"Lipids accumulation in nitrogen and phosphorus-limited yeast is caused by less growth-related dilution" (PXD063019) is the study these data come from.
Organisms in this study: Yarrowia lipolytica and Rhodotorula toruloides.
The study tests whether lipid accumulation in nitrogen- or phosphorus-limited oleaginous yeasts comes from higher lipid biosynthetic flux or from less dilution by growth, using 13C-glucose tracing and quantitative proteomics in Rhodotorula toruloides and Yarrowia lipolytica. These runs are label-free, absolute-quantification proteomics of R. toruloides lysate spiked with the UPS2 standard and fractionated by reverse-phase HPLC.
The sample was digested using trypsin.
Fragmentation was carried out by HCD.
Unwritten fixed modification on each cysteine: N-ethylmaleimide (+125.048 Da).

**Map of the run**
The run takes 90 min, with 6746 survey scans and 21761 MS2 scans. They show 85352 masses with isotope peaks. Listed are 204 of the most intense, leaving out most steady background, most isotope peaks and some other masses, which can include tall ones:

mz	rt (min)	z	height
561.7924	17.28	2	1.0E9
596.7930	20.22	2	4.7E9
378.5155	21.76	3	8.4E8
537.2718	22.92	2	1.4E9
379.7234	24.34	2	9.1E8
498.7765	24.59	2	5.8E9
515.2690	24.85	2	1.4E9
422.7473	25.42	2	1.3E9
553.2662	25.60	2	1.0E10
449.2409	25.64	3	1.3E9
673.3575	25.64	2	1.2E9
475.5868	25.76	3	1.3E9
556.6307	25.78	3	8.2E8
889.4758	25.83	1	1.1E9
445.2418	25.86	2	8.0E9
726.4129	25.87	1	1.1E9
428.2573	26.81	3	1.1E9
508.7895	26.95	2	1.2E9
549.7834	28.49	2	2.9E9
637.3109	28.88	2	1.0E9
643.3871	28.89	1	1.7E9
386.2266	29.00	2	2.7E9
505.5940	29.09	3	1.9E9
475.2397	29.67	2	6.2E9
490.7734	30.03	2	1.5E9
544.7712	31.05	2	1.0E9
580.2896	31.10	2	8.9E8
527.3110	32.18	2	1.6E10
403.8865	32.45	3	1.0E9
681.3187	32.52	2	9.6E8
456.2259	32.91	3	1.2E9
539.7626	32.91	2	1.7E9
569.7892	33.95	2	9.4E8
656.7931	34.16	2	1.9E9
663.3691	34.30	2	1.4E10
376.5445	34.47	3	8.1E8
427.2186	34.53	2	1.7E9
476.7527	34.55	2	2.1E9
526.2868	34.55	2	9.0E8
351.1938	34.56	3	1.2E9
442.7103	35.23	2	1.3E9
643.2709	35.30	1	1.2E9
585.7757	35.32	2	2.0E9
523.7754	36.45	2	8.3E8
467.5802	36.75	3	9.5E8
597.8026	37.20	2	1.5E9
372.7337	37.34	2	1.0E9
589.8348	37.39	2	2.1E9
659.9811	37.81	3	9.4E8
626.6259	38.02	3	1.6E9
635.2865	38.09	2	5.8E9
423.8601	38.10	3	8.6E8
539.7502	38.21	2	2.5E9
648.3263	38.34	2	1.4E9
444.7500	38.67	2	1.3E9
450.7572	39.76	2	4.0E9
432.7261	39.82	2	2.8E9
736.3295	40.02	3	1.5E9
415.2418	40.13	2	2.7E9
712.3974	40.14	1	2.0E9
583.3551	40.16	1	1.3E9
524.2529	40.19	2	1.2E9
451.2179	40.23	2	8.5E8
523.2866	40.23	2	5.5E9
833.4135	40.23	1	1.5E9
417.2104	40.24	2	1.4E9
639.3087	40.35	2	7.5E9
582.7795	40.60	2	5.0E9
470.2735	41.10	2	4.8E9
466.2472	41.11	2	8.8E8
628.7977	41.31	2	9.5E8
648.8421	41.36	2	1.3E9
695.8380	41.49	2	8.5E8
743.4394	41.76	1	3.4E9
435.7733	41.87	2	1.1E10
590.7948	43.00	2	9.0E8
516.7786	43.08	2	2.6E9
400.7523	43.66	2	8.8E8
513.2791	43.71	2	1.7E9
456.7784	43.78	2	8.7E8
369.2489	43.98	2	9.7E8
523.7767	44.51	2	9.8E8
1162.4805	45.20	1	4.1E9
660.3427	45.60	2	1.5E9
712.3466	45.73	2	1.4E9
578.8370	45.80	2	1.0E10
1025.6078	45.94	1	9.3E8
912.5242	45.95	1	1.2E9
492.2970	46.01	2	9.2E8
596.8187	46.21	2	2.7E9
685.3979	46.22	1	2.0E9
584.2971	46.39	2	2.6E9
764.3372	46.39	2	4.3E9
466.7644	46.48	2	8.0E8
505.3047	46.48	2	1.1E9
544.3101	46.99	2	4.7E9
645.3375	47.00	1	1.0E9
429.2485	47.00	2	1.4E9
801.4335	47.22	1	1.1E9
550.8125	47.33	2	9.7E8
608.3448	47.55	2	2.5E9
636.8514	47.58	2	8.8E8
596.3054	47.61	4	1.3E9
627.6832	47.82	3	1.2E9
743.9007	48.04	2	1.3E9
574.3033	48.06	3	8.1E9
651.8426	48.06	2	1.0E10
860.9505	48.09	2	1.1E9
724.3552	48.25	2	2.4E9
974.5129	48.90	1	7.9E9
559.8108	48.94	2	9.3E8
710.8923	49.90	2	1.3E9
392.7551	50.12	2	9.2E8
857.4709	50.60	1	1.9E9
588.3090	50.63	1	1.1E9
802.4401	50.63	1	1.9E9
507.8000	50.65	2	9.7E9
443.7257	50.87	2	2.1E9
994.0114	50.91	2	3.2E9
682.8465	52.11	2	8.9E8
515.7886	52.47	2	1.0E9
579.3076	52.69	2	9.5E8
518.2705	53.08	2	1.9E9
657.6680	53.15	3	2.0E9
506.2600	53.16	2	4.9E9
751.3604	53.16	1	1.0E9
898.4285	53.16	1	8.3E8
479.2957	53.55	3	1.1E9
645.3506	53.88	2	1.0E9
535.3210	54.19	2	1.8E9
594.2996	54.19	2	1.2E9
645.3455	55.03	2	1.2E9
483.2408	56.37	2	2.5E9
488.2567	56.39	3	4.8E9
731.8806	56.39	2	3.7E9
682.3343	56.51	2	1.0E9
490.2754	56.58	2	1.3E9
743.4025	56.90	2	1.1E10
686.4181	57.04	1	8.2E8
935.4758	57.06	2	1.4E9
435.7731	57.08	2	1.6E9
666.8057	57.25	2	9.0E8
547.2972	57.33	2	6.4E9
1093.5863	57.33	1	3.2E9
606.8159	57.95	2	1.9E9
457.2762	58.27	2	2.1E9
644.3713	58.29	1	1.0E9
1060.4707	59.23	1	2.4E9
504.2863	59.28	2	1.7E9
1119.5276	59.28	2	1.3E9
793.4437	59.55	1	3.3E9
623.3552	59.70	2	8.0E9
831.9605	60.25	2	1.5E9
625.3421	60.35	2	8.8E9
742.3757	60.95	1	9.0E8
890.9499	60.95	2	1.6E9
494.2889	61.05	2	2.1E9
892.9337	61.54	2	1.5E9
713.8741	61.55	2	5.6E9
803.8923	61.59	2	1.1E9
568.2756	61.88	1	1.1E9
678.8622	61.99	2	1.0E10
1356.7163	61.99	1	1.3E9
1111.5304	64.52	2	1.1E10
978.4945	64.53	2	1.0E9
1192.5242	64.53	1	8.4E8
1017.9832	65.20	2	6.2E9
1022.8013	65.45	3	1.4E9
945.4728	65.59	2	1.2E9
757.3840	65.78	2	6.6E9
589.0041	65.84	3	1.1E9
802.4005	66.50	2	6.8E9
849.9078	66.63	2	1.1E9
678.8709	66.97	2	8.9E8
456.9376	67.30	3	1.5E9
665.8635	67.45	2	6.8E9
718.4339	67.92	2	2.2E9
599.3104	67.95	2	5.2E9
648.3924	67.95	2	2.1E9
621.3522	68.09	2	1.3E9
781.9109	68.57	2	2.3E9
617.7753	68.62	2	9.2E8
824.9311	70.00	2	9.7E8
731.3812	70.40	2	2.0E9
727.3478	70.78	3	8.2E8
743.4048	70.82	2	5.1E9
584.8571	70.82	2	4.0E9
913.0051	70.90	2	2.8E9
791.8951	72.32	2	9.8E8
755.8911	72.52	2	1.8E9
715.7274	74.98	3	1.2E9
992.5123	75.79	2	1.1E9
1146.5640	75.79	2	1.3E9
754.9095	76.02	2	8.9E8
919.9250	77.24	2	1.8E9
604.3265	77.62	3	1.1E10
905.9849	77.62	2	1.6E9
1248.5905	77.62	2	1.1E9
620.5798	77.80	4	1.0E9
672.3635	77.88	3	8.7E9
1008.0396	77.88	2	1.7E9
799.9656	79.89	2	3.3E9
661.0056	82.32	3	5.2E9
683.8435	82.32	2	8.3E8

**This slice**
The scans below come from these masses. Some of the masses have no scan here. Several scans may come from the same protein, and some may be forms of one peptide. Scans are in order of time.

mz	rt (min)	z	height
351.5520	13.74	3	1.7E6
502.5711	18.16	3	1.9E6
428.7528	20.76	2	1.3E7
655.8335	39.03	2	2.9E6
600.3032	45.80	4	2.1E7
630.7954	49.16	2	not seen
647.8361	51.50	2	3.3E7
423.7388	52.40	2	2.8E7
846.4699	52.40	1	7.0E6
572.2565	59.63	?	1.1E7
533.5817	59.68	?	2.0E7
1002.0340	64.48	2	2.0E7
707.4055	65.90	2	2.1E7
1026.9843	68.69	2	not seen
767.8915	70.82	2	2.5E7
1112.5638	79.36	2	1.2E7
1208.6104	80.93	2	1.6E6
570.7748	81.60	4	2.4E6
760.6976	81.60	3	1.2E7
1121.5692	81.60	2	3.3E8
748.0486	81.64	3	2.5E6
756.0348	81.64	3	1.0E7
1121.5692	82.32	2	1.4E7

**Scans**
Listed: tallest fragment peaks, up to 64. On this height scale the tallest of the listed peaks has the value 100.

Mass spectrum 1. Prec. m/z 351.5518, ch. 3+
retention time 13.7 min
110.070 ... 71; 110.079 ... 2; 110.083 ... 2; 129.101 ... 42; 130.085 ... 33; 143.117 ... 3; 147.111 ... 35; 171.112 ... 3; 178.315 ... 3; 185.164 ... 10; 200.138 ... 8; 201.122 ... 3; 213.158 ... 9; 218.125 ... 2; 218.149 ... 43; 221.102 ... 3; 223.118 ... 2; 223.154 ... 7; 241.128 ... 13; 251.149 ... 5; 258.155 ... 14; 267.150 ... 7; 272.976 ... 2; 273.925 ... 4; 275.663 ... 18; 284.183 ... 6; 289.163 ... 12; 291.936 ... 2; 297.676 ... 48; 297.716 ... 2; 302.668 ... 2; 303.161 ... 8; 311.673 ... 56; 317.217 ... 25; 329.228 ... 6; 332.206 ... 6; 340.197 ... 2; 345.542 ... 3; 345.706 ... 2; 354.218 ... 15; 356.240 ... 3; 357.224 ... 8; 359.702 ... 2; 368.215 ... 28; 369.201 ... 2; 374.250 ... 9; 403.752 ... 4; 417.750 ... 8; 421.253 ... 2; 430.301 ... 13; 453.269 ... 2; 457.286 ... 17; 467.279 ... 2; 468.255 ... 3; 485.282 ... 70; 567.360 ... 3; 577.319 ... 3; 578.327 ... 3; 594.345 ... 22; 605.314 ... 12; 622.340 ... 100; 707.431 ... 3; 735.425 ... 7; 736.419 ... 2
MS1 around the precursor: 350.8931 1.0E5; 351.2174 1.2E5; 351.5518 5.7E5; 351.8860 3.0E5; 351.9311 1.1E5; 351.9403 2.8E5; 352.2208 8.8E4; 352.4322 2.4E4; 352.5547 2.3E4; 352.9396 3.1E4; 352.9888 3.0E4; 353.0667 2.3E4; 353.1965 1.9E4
Leading candidate: TRVQHIVAK at M+1 - secure
From: BY PROTMAP: gi|472582181|gb|EMS19877.1| elongation factor 1-gamma [Rhodosporidium toruloides NP11] gi|647399716|emb|CDR44662.1| RHTO0S09e07470g1_1 [Rhodosporidium toruloides] (FGENESH: predicted gene_11.39, A0A0K3CLU9)
Peak labels: 110.070: Imm-H, 129.101: y1-H2O, 130.085: y1-NH3, 143.117: int. VA-CO, 147.111: y1, 171.112: int. VA, 185.164: int. IV-CO, 200.138: y2-H2O, 201.122: y2-NH3, 213.158: int. IV, 218.149: y2, 223.154: int. HI-CO, 241.128: b2-NH3, 251.149: int. HI, 258.155: b2, 284.183: y5²⁺, 302.668: b5-H2O²⁺, 303.161: b5-NH3²⁺, 311.673: b5²⁺, 317.217: y3, 329.228: a3, 340.197: b3-NH3, 345.542: precursor-NH3³⁺, 357.224: b3, 359.702: b6-NH3²⁺, 368.215: b6²⁺, 417.750: b7²⁺, 421.253: int. HIVA, 430.301: y4, 453.269: b8²⁺, 457.286: a4, 468.255: b4-NH3, 485.282: b4, 567.360: y5, 594.345: a5, 605.314: b5-NH3, 622.340: b5, 707.431: a6, 735.425: b6

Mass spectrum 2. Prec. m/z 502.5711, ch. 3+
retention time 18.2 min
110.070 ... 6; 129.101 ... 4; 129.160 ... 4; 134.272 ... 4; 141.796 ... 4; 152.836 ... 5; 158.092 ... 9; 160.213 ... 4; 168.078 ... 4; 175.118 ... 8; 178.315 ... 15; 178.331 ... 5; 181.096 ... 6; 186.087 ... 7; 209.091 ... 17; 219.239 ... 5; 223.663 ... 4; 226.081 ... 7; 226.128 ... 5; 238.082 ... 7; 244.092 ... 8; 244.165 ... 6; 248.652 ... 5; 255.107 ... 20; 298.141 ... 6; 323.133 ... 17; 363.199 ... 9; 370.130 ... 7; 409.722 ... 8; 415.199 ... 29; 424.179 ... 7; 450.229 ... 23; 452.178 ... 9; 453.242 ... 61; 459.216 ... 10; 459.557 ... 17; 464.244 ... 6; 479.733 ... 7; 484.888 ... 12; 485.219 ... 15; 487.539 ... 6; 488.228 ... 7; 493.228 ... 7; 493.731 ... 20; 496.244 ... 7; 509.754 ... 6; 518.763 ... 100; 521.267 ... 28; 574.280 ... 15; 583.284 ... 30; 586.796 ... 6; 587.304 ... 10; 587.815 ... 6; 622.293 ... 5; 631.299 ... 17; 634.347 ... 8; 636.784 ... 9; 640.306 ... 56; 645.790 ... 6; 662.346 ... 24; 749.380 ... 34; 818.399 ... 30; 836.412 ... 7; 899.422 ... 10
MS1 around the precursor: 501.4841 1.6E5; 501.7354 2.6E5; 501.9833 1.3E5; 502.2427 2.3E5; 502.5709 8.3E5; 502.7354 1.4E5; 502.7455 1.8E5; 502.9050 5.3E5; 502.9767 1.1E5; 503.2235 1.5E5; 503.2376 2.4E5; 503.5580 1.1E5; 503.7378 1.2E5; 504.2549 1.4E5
Leading candidate: EPNEMSRPTTSTR - secure
From: Fatty acid synthase subunit alpha (FGENESH: predicted gene_1.360, A0A0K3C4G6)
Peak labels: 158.092: y1-NH3, 175.118: y1, 209.091: b2-H2O, 226.081: int. NE-H2O, 244.092: int. NE, 323.133: b3-H2O, 363.199: y3, 409.722: y7²⁺, 452.178: b4-H2O, 453.242: y8²⁺, 459.557: y12³⁺, 464.244: y4, 509.754: y9-H2O²⁺, 518.763: y9²⁺, 574.280: y10-H2O²⁺, 583.284: y10²⁺, 631.299: y11-H2O²⁺, 640.306: y11²⁺, 662.346: y6

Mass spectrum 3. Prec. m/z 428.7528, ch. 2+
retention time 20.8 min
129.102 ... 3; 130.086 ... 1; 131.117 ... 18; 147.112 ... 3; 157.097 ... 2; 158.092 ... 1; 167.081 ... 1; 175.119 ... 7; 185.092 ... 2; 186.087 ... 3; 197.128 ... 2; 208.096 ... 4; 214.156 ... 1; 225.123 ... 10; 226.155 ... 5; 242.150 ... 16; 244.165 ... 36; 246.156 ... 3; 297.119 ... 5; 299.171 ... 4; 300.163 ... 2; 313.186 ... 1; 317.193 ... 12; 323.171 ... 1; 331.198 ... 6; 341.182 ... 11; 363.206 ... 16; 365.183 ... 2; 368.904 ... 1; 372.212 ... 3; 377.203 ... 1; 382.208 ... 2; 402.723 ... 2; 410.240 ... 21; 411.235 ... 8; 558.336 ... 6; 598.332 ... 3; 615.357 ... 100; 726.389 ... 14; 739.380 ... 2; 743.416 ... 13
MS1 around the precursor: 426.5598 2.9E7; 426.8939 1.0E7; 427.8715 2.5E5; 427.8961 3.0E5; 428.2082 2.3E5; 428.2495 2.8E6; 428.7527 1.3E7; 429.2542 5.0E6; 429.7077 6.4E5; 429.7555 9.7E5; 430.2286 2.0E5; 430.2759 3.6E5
Leading candidate: LQGQIAAR - secure
From: Endoplasmic reticulum junction formation protein lunapark (FGENESH: predicted gene_2.153, A0A0K3C8D3)
Peak labels: 158.092: y1-NH3, 175.119: y1, 186.087: int. QG, 214.156: a2, 225.123: b2-NH3, 242.150: b2, 246.156: y2, 299.171: b3, 300.163: y3-NH3, 313.186: int. QIA, 317.193: y3, 372.212: y7²⁺, 558.336: y5, 598.332: y6-NH3, 615.357: y6, 726.389: y7-NH3, 743.416: y7

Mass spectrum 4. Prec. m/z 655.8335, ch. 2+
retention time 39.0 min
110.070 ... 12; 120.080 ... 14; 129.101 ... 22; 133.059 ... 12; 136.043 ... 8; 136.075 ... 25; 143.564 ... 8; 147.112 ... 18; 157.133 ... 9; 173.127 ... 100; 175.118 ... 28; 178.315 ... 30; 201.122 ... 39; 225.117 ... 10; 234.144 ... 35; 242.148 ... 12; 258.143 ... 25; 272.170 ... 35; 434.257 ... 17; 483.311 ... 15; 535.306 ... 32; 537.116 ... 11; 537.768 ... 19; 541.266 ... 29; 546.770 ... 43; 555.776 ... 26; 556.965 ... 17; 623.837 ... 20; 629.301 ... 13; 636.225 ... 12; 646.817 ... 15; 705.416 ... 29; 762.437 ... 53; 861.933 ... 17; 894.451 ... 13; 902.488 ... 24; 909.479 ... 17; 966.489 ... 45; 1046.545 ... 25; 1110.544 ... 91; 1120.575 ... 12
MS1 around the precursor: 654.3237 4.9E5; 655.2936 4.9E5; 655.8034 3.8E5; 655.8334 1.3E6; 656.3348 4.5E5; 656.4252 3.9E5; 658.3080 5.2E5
Leading candidate: SLGSGM(+15.99)GGITSISK - secure
From: Fatty acid synthase subunit alpha (FGENESH: predicted gene_1.360, A0A0K3C4G6)
Peak labels: 129.101: y1-H2O, 147.112: y1, 173.127: a2, 201.122: b2, 234.144: y2, 258.143: b3, 434.257: y4, 535.306: y5, 546.770: y12-H2O²⁺, 555.776: y12²⁺, 623.837: precursor-CH4SO²⁺, 646.817: precursor-H2O²⁺, 705.416: y7, 762.437: y8, 902.488: y10-CH4SO, 909.479: y9, 966.489: y10, 1046.545: y12-CH4SO, 1110.544: y12

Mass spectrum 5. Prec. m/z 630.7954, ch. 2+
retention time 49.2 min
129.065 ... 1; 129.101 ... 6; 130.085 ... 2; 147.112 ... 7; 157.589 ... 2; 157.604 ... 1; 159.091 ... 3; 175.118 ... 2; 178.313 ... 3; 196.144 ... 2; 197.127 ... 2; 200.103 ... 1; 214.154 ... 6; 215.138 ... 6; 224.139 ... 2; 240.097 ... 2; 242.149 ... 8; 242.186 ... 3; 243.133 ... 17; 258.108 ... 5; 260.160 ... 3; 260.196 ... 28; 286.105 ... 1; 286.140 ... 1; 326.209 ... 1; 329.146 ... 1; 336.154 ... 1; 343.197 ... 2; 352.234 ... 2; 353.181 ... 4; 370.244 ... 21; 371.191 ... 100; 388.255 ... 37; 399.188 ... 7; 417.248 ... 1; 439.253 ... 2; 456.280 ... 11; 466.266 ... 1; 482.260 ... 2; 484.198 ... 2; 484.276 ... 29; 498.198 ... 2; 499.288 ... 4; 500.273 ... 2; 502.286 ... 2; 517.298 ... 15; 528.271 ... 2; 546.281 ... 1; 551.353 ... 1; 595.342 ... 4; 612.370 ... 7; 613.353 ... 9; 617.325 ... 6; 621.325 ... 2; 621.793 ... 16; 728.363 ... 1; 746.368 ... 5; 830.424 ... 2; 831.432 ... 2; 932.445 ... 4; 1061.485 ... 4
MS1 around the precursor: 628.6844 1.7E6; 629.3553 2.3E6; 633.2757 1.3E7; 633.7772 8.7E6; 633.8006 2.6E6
Leading candidate: QAEWEAELER - probable
From: Putative ATP-binding cassette ABC transporter (FGENESH: predicted gene_6.318, A0A0K3CG85)
Peak labels: 159.091: Imm-W, 175.118: y1, 200.103: b2, 329.146: b3, 417.248: y3, 498.198: b4-NH3, 528.271: y4-H2O, 546.281: y4, 617.325: y5, 621.793: precursor-H2O²⁺, 728.363: y6-H2O, 746.368: y6, 932.445: y7, 1061.485: y8

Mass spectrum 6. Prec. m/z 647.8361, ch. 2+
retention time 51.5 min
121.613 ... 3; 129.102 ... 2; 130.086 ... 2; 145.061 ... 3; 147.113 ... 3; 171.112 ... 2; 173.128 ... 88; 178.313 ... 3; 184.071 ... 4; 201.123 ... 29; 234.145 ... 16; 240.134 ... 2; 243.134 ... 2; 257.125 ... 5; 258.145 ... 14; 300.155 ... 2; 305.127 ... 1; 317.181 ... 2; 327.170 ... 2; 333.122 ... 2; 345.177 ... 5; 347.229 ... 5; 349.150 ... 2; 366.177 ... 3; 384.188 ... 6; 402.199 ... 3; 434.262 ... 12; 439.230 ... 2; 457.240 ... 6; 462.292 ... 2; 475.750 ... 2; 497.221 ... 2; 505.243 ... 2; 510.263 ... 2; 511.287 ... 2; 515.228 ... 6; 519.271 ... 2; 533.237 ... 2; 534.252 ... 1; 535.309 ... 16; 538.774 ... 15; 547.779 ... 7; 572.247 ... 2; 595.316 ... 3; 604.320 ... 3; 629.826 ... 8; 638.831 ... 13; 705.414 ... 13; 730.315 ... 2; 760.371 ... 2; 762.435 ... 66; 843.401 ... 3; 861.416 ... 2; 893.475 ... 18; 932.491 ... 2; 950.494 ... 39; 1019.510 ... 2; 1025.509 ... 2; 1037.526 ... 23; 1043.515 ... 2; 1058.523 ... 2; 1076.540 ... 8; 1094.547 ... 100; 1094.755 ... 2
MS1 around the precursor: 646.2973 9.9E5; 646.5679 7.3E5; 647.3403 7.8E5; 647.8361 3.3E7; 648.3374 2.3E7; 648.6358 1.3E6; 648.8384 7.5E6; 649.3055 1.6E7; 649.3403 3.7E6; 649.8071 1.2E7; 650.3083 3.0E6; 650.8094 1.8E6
Against scan 4, this peptide measures about 15.99 Da lighter. Shared peaks include that scan's b2, b3, y1, y2, y4, y5, y7 and y8. Shifted by that mass, divided by the ion's charge: that scan's y9 to 893.475, y10 to 950.494, y12 to 1094.547, y12²⁺ to 547.779.
Leading candidate: SLGSGMGGITSISK - secure
From: Fatty acid synthase subunit alpha (FGENESH: predicted gene_1.360, A0A0K3C4G6)
Peak labels: 129.102: y1-H2O, 130.086: y1-NH3, 145.061: int. GS, 147.113: y1, 171.112: int. LG, 173.128: a2, 201.123: b2, 234.145: y2, 240.134: b3-H2O, 258.145: b3, 317.181: a4, 327.170: b4-H2O, 333.122: int. GSGM, 345.177: b4, 347.229: y3, 384.188: b5-H2O, 402.199: b5, 434.262: y4, 475.750: y10²⁺, 505.243: a6, 510.263: y11-H2O²⁺, 515.228: b6-H2O, 519.271: y11²⁺, 533.237: b6, 535.309: y5, 538.774: y12-H2O²⁺, 547.779: y12²⁺, 572.247: b7-H2O, 595.316: y13-H2O²⁺, 604.320: y13²⁺, 638.831: precursor-H2O²⁺, 705.414: y7, 760.371: b9, 762.435: y8, 843.401: b10-H2O, 861.416: b10, 893.475: y9, 932.491: y10-H2O, 950.494: y10, 1019.510: y11-H2O, 1037.526: y11, 1043.515: b12-H2O, 1076.540: y12-H2O, 1094.547: y12

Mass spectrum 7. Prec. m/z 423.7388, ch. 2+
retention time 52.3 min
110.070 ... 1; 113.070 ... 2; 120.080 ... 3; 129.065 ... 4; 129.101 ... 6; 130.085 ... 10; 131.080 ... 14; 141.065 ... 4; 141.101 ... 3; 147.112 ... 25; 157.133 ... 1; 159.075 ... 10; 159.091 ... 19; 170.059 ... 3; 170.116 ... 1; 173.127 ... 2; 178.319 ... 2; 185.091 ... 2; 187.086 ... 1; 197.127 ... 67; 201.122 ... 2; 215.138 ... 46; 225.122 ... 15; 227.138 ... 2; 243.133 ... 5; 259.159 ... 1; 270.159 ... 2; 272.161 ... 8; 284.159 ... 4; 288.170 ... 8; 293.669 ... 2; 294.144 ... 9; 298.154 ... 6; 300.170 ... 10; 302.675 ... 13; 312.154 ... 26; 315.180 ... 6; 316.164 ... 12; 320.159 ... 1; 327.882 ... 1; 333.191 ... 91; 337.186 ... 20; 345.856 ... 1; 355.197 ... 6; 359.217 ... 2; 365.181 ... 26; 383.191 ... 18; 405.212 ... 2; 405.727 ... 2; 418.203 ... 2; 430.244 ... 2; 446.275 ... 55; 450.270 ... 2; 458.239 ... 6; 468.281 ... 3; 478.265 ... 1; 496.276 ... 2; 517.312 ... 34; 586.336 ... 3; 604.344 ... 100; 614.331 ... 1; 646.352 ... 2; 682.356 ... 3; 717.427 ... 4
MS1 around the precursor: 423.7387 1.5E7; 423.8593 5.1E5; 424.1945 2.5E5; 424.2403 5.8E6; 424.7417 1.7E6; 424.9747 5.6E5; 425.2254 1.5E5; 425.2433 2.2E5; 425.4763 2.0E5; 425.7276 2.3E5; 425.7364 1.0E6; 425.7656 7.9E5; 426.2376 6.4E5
Leading candidate: ELSAIWK - secure
From: Putative ATP-binding cassette ABC transporter (FGENESH: predicted gene_6.318, A0A0K3CG85)
Peak labels: 129.101: y1-H2O, 130.085: y1-NH3, 131.080: int. SA-CO, 141.065: int. SA-H2O, 147.112: y1, 159.075: int. SA, 159.091: Imm-W, 173.127: int. LS-CO, 201.122: int. LS, 215.138: a2, 225.122: b2-H2O, 243.133: b2, 259.159: y4²⁺, 272.161: int. LSA, 293.669: y5-H2O²⁺, 300.170: int. IW, 302.675: y5²⁺, 312.154: b3-H2O, 315.180: y2-H2O, 316.164: y2-NH3, 333.191: y2, 359.217: y6²⁺, 383.191: b4-H2O, 446.275: y3, 458.239: int. SAIW, 496.276: b5-H2O, 517.312: y4, 586.336: y5-H2O, 604.344: y5, 682.356: b6-H2O, 717.427: y6

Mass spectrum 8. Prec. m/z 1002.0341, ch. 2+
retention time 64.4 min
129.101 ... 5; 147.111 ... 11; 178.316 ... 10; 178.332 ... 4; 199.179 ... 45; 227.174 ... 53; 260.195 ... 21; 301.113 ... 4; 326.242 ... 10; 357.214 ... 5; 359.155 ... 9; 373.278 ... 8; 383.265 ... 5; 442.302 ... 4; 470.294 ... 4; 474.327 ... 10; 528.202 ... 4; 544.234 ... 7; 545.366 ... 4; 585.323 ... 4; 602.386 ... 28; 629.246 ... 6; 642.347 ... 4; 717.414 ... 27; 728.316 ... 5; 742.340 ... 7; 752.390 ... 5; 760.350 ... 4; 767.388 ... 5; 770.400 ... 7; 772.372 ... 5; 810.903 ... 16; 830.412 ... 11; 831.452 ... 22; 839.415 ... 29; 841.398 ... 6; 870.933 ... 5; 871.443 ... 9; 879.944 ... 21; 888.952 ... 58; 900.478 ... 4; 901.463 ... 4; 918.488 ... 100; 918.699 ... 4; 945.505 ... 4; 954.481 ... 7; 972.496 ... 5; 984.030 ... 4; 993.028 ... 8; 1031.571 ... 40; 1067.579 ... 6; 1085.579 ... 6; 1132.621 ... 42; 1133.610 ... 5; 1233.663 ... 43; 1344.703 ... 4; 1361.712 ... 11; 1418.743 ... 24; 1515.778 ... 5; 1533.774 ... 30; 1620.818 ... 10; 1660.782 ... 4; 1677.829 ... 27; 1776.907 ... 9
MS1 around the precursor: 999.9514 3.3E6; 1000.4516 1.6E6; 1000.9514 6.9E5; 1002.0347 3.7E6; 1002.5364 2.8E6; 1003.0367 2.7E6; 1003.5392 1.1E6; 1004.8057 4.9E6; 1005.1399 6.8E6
Leading candidate: LIVGSN(+0.98)GQTTISNDGATILK - secure
From: T-complex protein 1 subunit eta (FGENESH: predicted gene_1.52, A0A0K3CAL2)
Peak labels: 129.101: y1-H2O, 147.111: y1, 199.179: a2, 227.174: b2, 260.195: y2, 301.113: int. N(+0.98)GQ, 326.242: b3, 357.214: int. IVGS, 359.155: int. VGSN(+0.98), 373.278: y3, 383.265: b4, 442.302: a5, 470.294: b5, 474.327: y4, 545.366: y5, 585.323: b6, 602.386: y6, 642.347: b7, 717.414: y7, 752.390: b8-H2O, 767.388: y15²⁺, 770.400: b8, 810.903: y16²⁺, 830.412: y17-H2O²⁺, 831.452: y8, 839.415: y17²⁺, 871.443: b9, 879.944: y18-H2O²⁺, 888.952: y18²⁺, 900.478: y9-H2O, 901.463: y9-NH3, 918.488: y9, 945.505: y19²⁺, 954.481: b10-H2O, 972.496: b10, 993.028: precursor-H2O²⁺, 1031.571: y10, 1067.579: b11-H2O, 1085.579: b11, 1132.621: y11, 1233.663: y12, 1344.703: y13-NH3, 1361.712: y13, 1418.743: y14, 1515.778: y15-H2O, 1533.774: y15, 1620.818: y16, 1660.782: y17-NH3, 1677.829: y17, 1776.907: y18

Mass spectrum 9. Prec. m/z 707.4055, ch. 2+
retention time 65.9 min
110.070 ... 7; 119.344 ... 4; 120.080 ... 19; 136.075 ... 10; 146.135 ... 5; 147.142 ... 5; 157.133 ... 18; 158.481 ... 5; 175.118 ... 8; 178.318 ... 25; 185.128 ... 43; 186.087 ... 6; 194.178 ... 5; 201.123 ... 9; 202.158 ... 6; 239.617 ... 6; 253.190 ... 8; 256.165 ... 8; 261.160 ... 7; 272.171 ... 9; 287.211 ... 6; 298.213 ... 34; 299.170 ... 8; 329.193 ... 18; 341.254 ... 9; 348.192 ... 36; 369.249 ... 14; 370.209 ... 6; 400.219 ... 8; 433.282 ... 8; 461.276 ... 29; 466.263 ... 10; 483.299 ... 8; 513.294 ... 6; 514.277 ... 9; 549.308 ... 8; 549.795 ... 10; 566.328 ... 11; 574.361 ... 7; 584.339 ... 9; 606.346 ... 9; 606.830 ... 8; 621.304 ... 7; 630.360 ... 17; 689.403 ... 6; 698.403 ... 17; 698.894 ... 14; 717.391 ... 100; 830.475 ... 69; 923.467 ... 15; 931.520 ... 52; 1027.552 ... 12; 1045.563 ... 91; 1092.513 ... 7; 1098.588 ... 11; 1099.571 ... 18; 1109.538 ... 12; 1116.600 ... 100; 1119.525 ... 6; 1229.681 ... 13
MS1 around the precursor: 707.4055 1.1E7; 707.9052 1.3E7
Leading candidate: LAIANTISSTLGPR - secure
From: T-complex protein 1 subunit eta (FGENESH: predicted gene_1.52, A0A0K3CAL2)
Peak labels: 157.133: a2, 175.118: y1, 185.128: b2, 186.087: int. AN, 201.123: int. IS, 256.165: int. AIA, 272.171: y2, 298.213: b3, 299.170: int. IAN, 329.193: y3, 341.254: a4, 369.249: b4, 370.209: int. AIAN, 400.219: int. IANT, 466.263: y9²⁺, 514.277: y10-H2O²⁺, 549.795: y11-H2O²⁺, 566.328: b6-H2O, 584.339: b6, 606.346: y12-H2O²⁺, 606.830: y12-NH3²⁺, 630.360: y6, 698.403: precursor-H2O²⁺, 698.894: precursor-NH3²⁺, 717.391: y7, 830.475: y8, 931.520: y9, 1027.552: y10-H2O, 1045.563: y10, 1098.588: y11-H2O, 1099.571: y11-NH3, 1116.600: y11, 1229.681: y12

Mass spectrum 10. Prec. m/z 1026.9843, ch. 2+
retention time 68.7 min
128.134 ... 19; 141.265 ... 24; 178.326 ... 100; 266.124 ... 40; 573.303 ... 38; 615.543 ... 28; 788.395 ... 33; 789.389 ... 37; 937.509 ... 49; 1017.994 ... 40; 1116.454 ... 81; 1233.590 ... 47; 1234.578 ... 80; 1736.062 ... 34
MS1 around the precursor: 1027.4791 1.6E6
Leading candidate: HQDFAEATSEPGLTFAFGK - uncertain
From: Aspartyl proteinase (AAT19DRAFT_9950, A0A2T0A1H4), if the peptide is right
Peak labels: 266.124: b2, 937.509: y9, 1017.994: precursor-H2O²⁺, 1116.454: b10

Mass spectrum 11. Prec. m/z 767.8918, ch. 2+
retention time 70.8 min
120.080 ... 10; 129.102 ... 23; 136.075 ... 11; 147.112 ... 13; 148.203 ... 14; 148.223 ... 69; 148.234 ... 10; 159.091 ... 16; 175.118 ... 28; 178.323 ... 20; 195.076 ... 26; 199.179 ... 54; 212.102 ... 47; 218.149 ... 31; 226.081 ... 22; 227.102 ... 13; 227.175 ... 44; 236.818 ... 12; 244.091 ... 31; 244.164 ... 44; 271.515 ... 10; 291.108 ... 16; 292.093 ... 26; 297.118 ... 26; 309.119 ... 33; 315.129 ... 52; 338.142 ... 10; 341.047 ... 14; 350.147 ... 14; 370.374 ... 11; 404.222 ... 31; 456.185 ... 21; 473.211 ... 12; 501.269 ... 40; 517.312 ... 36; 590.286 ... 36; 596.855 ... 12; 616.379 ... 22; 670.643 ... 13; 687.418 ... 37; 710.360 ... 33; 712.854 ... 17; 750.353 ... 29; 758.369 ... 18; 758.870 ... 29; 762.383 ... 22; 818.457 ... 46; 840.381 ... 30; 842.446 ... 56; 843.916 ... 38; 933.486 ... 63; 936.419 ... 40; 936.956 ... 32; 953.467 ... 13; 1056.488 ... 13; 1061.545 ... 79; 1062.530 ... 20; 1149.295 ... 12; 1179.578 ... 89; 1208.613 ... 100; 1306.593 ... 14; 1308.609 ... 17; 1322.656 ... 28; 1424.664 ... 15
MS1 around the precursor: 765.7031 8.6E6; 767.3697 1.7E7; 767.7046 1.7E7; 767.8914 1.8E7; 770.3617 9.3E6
Leading candidate: LIEPEIFNGYDPK - secure
From: Fatty acid synthase subunit alpha (FGENESH: predicted gene_1.360, A0A0K3C4G6)
Peak labels: 120.080: Imm-F, 129.102: y1-H2O, 136.075: Imm-Y, 147.112: y1, 199.179: a2, 227.175: b2, 244.164: y2, 590.286: y10²⁺, 840.381: y7, 953.467: y8, 1179.578: y10, 1308.609: y11

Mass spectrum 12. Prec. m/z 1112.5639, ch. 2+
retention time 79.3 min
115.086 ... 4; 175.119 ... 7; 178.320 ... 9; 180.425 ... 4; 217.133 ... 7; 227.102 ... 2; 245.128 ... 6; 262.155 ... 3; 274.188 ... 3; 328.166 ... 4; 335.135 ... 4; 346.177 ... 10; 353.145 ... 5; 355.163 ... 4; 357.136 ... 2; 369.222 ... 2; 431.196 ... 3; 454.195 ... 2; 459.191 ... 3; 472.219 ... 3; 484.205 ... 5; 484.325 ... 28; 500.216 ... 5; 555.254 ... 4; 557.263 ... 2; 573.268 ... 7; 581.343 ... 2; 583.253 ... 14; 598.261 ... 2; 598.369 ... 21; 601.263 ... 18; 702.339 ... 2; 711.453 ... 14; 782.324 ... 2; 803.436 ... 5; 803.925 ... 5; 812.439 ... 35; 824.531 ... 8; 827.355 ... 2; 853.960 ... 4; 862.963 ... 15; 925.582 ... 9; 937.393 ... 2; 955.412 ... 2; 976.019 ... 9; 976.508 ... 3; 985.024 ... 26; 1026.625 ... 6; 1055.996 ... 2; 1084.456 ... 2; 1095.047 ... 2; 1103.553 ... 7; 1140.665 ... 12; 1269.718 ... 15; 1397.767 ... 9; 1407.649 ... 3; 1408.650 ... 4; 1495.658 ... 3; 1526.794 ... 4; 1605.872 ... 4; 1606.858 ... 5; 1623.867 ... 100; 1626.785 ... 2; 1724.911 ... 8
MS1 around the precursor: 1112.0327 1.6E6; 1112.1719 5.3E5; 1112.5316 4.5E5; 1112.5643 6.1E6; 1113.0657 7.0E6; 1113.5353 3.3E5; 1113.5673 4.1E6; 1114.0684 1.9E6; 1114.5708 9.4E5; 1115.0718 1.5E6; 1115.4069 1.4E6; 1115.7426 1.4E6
Leading candidate: DGT(-18.01)PFTPEQENTTLLNPLVR - uncertain; D(-18.01)GTPFTPEQENTTLLNPLVR - uncertain
These differ only in where the modification sits.
From: Fatty acid synthase subunit alpha (FGENESH: predicted gene_1.360, A0A0K3C4G6)
Peak labels, taking the likeliest candidate: 175.119: y1, 217.133: int. PF-CO, 227.102: int. PE, 245.128: int. PF, 274.188: y2, 328.166: int. T(-18.01)PF, 335.135: b4-H2O, 346.177: int. PFT, 353.145: b4, 355.163: int. PEQ, 472.219: a5, 484.205: int. PEQE, 484.325: y4, 500.216: b5, 573.268: a6, 581.343: y5-NH3, 583.253: b6-H2O, 598.369: y5, 601.263: b6, 711.453: y6, 803.436: y14-H2O²⁺, 803.925: y14-NH3²⁺, 812.439: y14²⁺, 824.531: y7, 827.355: b8, 853.960: y15-H2O²⁺, 862.963: y15²⁺, 925.582: y8, 937.393: b9-H2O, 955.412: b9, 976.019: y17-H2O²⁺, 976.508: y17-NH3²⁺, 985.024: y17²⁺, 1026.625: y9, 1084.456: b10, 1103.553: precursor-H2O²⁺, 1140.665: y10, 1269.718: y11, 1397.767: y12, 1495.658: b14-H2O, 1526.794: y13, 1605.872: y14-H2O, 1606.858: y14-NH3, 1623.867: y14, 1626.785: b15, 1724.911: y15

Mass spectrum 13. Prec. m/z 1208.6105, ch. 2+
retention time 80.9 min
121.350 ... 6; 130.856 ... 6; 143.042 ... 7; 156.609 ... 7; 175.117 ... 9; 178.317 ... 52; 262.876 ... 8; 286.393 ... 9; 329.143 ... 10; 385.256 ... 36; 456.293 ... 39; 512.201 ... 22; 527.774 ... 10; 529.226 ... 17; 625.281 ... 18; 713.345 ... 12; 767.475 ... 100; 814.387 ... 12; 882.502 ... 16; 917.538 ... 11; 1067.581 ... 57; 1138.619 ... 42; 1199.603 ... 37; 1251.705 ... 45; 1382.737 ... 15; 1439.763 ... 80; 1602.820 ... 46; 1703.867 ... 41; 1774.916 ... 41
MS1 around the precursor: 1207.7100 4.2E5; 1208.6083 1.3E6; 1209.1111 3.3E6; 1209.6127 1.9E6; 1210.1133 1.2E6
Leading candidate: QEAEALATYGMLAGQDPTIAPLR - secure
From: Fatty acid synthase subunit alpha (FGENESH: predicted gene_1.360, A0A0K3C4G6)
Peak labels: 175.117: y1, 329.143: b3, 385.256: y3, 456.293: y4, 512.201: b5-NH3, 529.226: b5, 625.281: b6-NH3, 713.345: b7, 767.475: y7, 814.387: b8, 882.502: y8, 1067.581: y10, 1138.619: y11, 1199.603: precursor-H2O²⁺, 1251.705: y12, 1382.737: y13, 1439.763: y14, 1602.820: y15, 1703.867: y16, 1774.916: y17

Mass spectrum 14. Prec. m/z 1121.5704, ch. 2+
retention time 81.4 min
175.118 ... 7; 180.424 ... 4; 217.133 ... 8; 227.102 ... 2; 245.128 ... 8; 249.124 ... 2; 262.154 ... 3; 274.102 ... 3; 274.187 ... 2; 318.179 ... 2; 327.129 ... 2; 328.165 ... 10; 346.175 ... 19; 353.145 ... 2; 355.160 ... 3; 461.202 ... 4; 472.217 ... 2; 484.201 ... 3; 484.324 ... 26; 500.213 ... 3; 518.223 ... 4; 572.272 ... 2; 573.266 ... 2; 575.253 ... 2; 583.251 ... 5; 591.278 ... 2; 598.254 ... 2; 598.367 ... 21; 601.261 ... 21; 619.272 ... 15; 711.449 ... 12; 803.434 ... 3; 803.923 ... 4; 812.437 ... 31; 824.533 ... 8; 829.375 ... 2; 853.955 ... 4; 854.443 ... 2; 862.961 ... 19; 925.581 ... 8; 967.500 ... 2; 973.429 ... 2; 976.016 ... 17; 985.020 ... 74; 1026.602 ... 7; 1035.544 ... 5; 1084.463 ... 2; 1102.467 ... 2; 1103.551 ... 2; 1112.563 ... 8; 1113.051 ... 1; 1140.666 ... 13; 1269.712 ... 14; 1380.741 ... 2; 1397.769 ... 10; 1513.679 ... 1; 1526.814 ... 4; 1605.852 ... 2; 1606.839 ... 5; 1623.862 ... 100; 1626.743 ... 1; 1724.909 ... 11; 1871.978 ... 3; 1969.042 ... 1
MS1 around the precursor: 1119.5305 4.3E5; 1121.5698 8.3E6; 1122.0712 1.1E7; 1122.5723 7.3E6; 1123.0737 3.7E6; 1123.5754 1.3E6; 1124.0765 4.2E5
Leading candidate: DGTPFTPEQENTTLLNPLVR - secure
From: Fatty acid synthase subunit alpha (FGENESH: predicted gene_1.360, A0A0K3C4G6)
Peak labels: 175.118: y1, 217.133: int. PF-CO, 227.102: int. PE, 245.128: int. PF, 249.124: int. FT, 274.102: b3, 274.187: y2, 328.165: int. TPF-H2O, 346.175: int. TPF, 353.145: b4-H2O, 355.160: int. PEQ, 484.201: int. PEQE, 484.324: y4, 500.213: b5-H2O, 518.223: b5, 572.272: int. PFTPE, 591.278: a6, 598.367: y5, 601.261: b6-H2O, 619.272: b6, 711.449: y6, 803.434: y14-H2O²⁺, 803.923: y14-NH3²⁺, 812.437: y14²⁺, 824.533: y7, 853.955: y15-H2O²⁺, 854.443: y15-NH3²⁺, 862.961: y15²⁺, 925.581: y8, 973.429: b9, 976.016: y17-H2O²⁺, 985.020: y17²⁺, 1035.544: y18²⁺, 1084.463: b10-H2O, 1102.467: b10, 1112.563: precursor-H2O²⁺, 1113.051: precursor-NH3²⁺, 1140.666: y10, 1269.712: y11, 1380.741: y12-NH3, 1397.769: y12, 1513.679: b14-H2O, 1526.814: y13, 1605.852: y14-H2O, 1606.839: y14-NH3, 1623.862: y14, 1724.909: y15, 1871.978: y16, 1969.042: y17

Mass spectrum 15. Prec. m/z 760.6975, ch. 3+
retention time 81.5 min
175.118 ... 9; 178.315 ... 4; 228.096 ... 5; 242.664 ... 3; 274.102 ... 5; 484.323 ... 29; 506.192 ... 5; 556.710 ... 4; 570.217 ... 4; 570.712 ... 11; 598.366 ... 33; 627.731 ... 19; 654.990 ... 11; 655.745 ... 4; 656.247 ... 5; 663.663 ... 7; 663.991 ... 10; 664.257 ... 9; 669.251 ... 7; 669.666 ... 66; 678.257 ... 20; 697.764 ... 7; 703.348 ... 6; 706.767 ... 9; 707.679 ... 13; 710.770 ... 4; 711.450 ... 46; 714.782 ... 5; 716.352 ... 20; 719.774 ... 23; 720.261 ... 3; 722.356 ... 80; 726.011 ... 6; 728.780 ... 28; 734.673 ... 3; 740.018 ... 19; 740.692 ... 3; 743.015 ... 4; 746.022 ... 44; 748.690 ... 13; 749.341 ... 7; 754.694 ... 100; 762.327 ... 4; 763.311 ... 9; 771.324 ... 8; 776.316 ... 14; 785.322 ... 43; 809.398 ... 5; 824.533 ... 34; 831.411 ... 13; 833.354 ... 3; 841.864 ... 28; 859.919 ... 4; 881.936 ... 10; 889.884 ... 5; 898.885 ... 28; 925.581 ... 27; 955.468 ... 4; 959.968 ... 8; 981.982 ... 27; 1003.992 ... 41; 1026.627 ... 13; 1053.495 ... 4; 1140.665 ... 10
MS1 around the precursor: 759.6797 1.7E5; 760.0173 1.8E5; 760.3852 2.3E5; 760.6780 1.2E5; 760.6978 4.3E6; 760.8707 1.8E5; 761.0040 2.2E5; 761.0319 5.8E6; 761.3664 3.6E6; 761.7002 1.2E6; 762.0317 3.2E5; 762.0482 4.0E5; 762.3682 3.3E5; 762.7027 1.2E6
Against scan 14, this peptide measures about 37.94 Da heavier. The peaks in common include scan 14's b3, y1, y4, y5, y6, y7, y8 and y10. Shifted by that mass, divided by the ion's charge: that scan's y14²⁺ to 831.411, y15²⁺ to 881.936, y17²⁺ to 1003.992.
Leading candidate: DGTPFTPEQENTTLLNPLVR, carrying a calcium ion in place of two protons (+37.947 Da) at an undetermined site - probable
From: Fatty acid synthase subunit alpha (FGENESH: predicted gene_1.360, A0A0K3C4G6)
Peak labels: 175.118: y1, 242.664: y4²⁺, 274.102: b3, 484.323: y4, 598.366: y5, 669.666: y17³⁺, 703.348: y18³⁺, 711.450: y6, 722.356: y19³⁺, 754.694: precursor-H2O³⁺, 824.533: y7, 831.411: y14²⁺, 881.936: y15²⁺, 925.581: y8, 955.468: y16²⁺, 1003.992: y17²⁺, 1026.627: y9, 1140.665: y10

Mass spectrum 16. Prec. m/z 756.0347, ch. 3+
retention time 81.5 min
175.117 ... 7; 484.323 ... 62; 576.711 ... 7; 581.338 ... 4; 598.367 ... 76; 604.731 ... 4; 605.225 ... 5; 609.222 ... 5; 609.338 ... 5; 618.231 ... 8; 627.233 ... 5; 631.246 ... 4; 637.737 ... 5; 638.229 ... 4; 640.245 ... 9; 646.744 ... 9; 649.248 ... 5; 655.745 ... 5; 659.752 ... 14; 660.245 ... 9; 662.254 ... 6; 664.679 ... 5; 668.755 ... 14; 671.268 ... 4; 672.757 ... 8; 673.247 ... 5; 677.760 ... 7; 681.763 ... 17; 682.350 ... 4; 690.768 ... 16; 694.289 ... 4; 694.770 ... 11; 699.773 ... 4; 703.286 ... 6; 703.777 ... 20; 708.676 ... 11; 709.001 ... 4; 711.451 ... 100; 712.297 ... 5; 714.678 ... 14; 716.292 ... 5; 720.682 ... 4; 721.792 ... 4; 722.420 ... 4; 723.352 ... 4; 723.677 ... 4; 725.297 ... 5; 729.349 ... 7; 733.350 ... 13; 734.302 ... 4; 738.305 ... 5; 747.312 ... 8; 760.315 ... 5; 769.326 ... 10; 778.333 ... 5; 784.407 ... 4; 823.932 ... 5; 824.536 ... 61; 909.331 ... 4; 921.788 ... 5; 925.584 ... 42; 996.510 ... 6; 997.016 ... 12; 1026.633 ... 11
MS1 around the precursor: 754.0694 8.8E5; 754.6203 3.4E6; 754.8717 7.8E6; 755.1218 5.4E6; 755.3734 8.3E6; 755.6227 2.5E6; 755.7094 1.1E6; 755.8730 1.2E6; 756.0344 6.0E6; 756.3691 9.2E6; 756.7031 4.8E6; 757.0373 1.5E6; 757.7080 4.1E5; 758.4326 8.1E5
Leading candidate: DGTPFTPEQENTTLLNPLVR + an aluminium ion in place of three protons (+23.958 Da) (site open) - uncertain
From: Fatty acid synthase subunit alpha (FGENESH: predicted gene_1.360, A0A0K3C4G6), if the peptide is right
Peak labels: 175.117: y1, 484.323: y4, 581.338: y5-NH3, 598.367: y5, 711.451: y6, 824.536: y7, 925.584: y8, 1026.633: y9

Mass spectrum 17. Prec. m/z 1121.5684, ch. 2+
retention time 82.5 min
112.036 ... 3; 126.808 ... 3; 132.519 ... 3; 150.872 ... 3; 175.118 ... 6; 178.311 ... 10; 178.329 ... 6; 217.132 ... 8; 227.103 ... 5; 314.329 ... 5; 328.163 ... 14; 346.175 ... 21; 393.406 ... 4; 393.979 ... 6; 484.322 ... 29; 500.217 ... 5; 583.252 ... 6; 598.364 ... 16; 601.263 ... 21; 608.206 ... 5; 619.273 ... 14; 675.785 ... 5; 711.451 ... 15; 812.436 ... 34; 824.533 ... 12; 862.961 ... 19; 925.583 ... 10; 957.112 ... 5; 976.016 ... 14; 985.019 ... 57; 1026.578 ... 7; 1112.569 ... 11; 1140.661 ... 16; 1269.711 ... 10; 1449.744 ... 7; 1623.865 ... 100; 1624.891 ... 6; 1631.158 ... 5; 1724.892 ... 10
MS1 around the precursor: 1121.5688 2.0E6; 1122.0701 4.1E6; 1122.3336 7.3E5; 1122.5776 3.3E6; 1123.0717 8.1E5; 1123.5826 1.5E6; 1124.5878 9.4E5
The same precursor as scan 14. Shared peaks include scan 14's y7, y8, y10, y11, y14, y14²⁺, y15²⁺ and y17²⁺.
Leading candidate: DGTPFTPEQENTTLLNPLVR - secure
From: Fatty acid synthase subunit alpha (FGENESH: predicted gene_1.360, A0A0K3C4G6)
Peak labels: 175.118: y1, 227.103: int. PE, 328.163: int. TPF-H2O, 346.175: int. TPF, 484.322: y4, 500.217: b5-H2O, 598.364: y5, 601.263: b6-H2O, 619.273: b6, 711.451: y6, 812.436: y14²⁺, 824.533: y7, 862.961: y15²⁺, 925.583: y8, 976.016: y17-H2O²⁺, 985.019: y17²⁺, 1112.569: precursor-H2O²⁺, 1140.661: y10, 1269.711: y11, 1623.865: y14

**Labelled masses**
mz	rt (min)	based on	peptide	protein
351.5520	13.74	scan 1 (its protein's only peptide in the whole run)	TRVQHIVAK at M+1	BY PROTMAP: gi|472582181|gb|EMS19877.1| elongation factor 1-gamma [Rhodosporidium toruloides NP11] gi|647399716|emb|CDR44662.1| RHTO0S09e07470g1_1 [Rhodosporidium toruloides] (A0A0K3CLU9) (rests on one peptide)
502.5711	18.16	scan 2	EPNEMSRPTTSTR	Fatty acid synthase subunit alpha (A0A0K3C4G6)
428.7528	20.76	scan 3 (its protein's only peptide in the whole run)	LQGQIAAR	Endoplasmic reticulum junction formation protein lunapark (A0A0K3C8D3) (rests on one peptide)
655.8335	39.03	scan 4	SLGSGM(+15.99)GGITSISK	Fatty acid synthase subunit alpha (A0A0K3C4G6)
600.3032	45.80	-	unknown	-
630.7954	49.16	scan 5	QAEWEAELER	Putative ATP-binding cassette ABC transporter (A0A0K3CG85)
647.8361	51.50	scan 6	SLGSGMGGITSISK	Fatty acid synthase subunit alpha (A0A0K3C4G6)
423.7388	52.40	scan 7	ELSAIWK	Putative ATP-binding cassette ABC transporter (A0A0K3CG85)
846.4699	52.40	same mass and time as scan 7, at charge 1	ELSAIWK	Putative ATP-binding cassette ABC transporter (A0A0K3CG85)
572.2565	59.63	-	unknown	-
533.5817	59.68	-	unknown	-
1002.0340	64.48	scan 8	LIVGSN(+0.98)GQTTISNDGATILK	T-complex protein 1 subunit eta (A0A0K3CAL2)
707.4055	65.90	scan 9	LAIANTISSTLGPR	T-complex protein 1 subunit eta (A0A0K3CAL2)
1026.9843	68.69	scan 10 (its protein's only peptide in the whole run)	HQDFAEATSEPGLTFAFGK (uncertain)	Aspartyl proteinase (A0A2T0A1H4), if the peptide is right (rests on one peptide)
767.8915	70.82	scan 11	LIEPEIFNGYDPK	Fatty acid synthase subunit alpha (A0A0K3C4G6)
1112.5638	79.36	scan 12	DGT(-18.01)PFTPEQENTTLLNPLVR (site uncertain)	Fatty acid synthase subunit alpha (A0A0K3C4G6)
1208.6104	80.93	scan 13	QEAEALATYGMLAGQDPTIAPLR	Fatty acid synthase subunit alpha (A0A0K3C4G6)
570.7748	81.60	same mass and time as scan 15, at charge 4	DGTPFTPEQENTTLLNPLVR + a calcium ion in place of two protons (+37.947 Da) (site open)	Fatty acid synthase subunit alpha (A0A0K3C4G6)
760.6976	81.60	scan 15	DGTPFTPEQENTTLLNPLVR and a calcium ion in place of two protons (+37.947 Da), position not fixed by the fragments	Fatty acid synthase subunit alpha (A0A0K3C4G6)
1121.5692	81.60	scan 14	DGTPFTPEQENTTLLNPLVR	Fatty acid synthase subunit alpha (A0A0K3C4G6)
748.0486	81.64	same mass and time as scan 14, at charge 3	DGTPFTPEQENTTLLNPLVR	Fatty acid synthase subunit alpha (A0A0K3C4G6)
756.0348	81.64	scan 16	DGTPFTPEQENTTLLNPLVR plus an aluminium ion in place of three protons (+23.958 Da), site not determined (only a guess)	Fatty acid synthase subunit alpha (A0A0K3C4G6), if the peptide is right
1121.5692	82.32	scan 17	DGTPFTPEQENTTLLNPLVR	Fatty acid synthase subunit alpha (A0A0K3C4G6)

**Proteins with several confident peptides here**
- Scans 2, 4, 6, 11, 12, 13, 14, 15 and 17: 5 peptides of Fatty acid synthase subunit alpha (FGENESH: predicted gene_1.360, A0A0K3C4G6). These scans cover residues 2157-2169, 2297-2310, 2412-2424, 2551-2573 and 2752-2771 of its 2928 residues. Scan 16 may belong here too.
- Scans 5 and 7: 2 peptides of Putative ATP-binding cassette ABC transporter (FGENESH: predicted gene_6.318, A0A0K3CG85). These scans cover residues 689-695 and 1873-1882 of its 2179 residues.
- Scans 8 and 9: 2 peptides of T-complex protein 1 subunit eta (FGENESH: predicted gene_1.52, A0A0K3CAL2). These scans cover residues 37-50 and 55-74 of its 565 residues.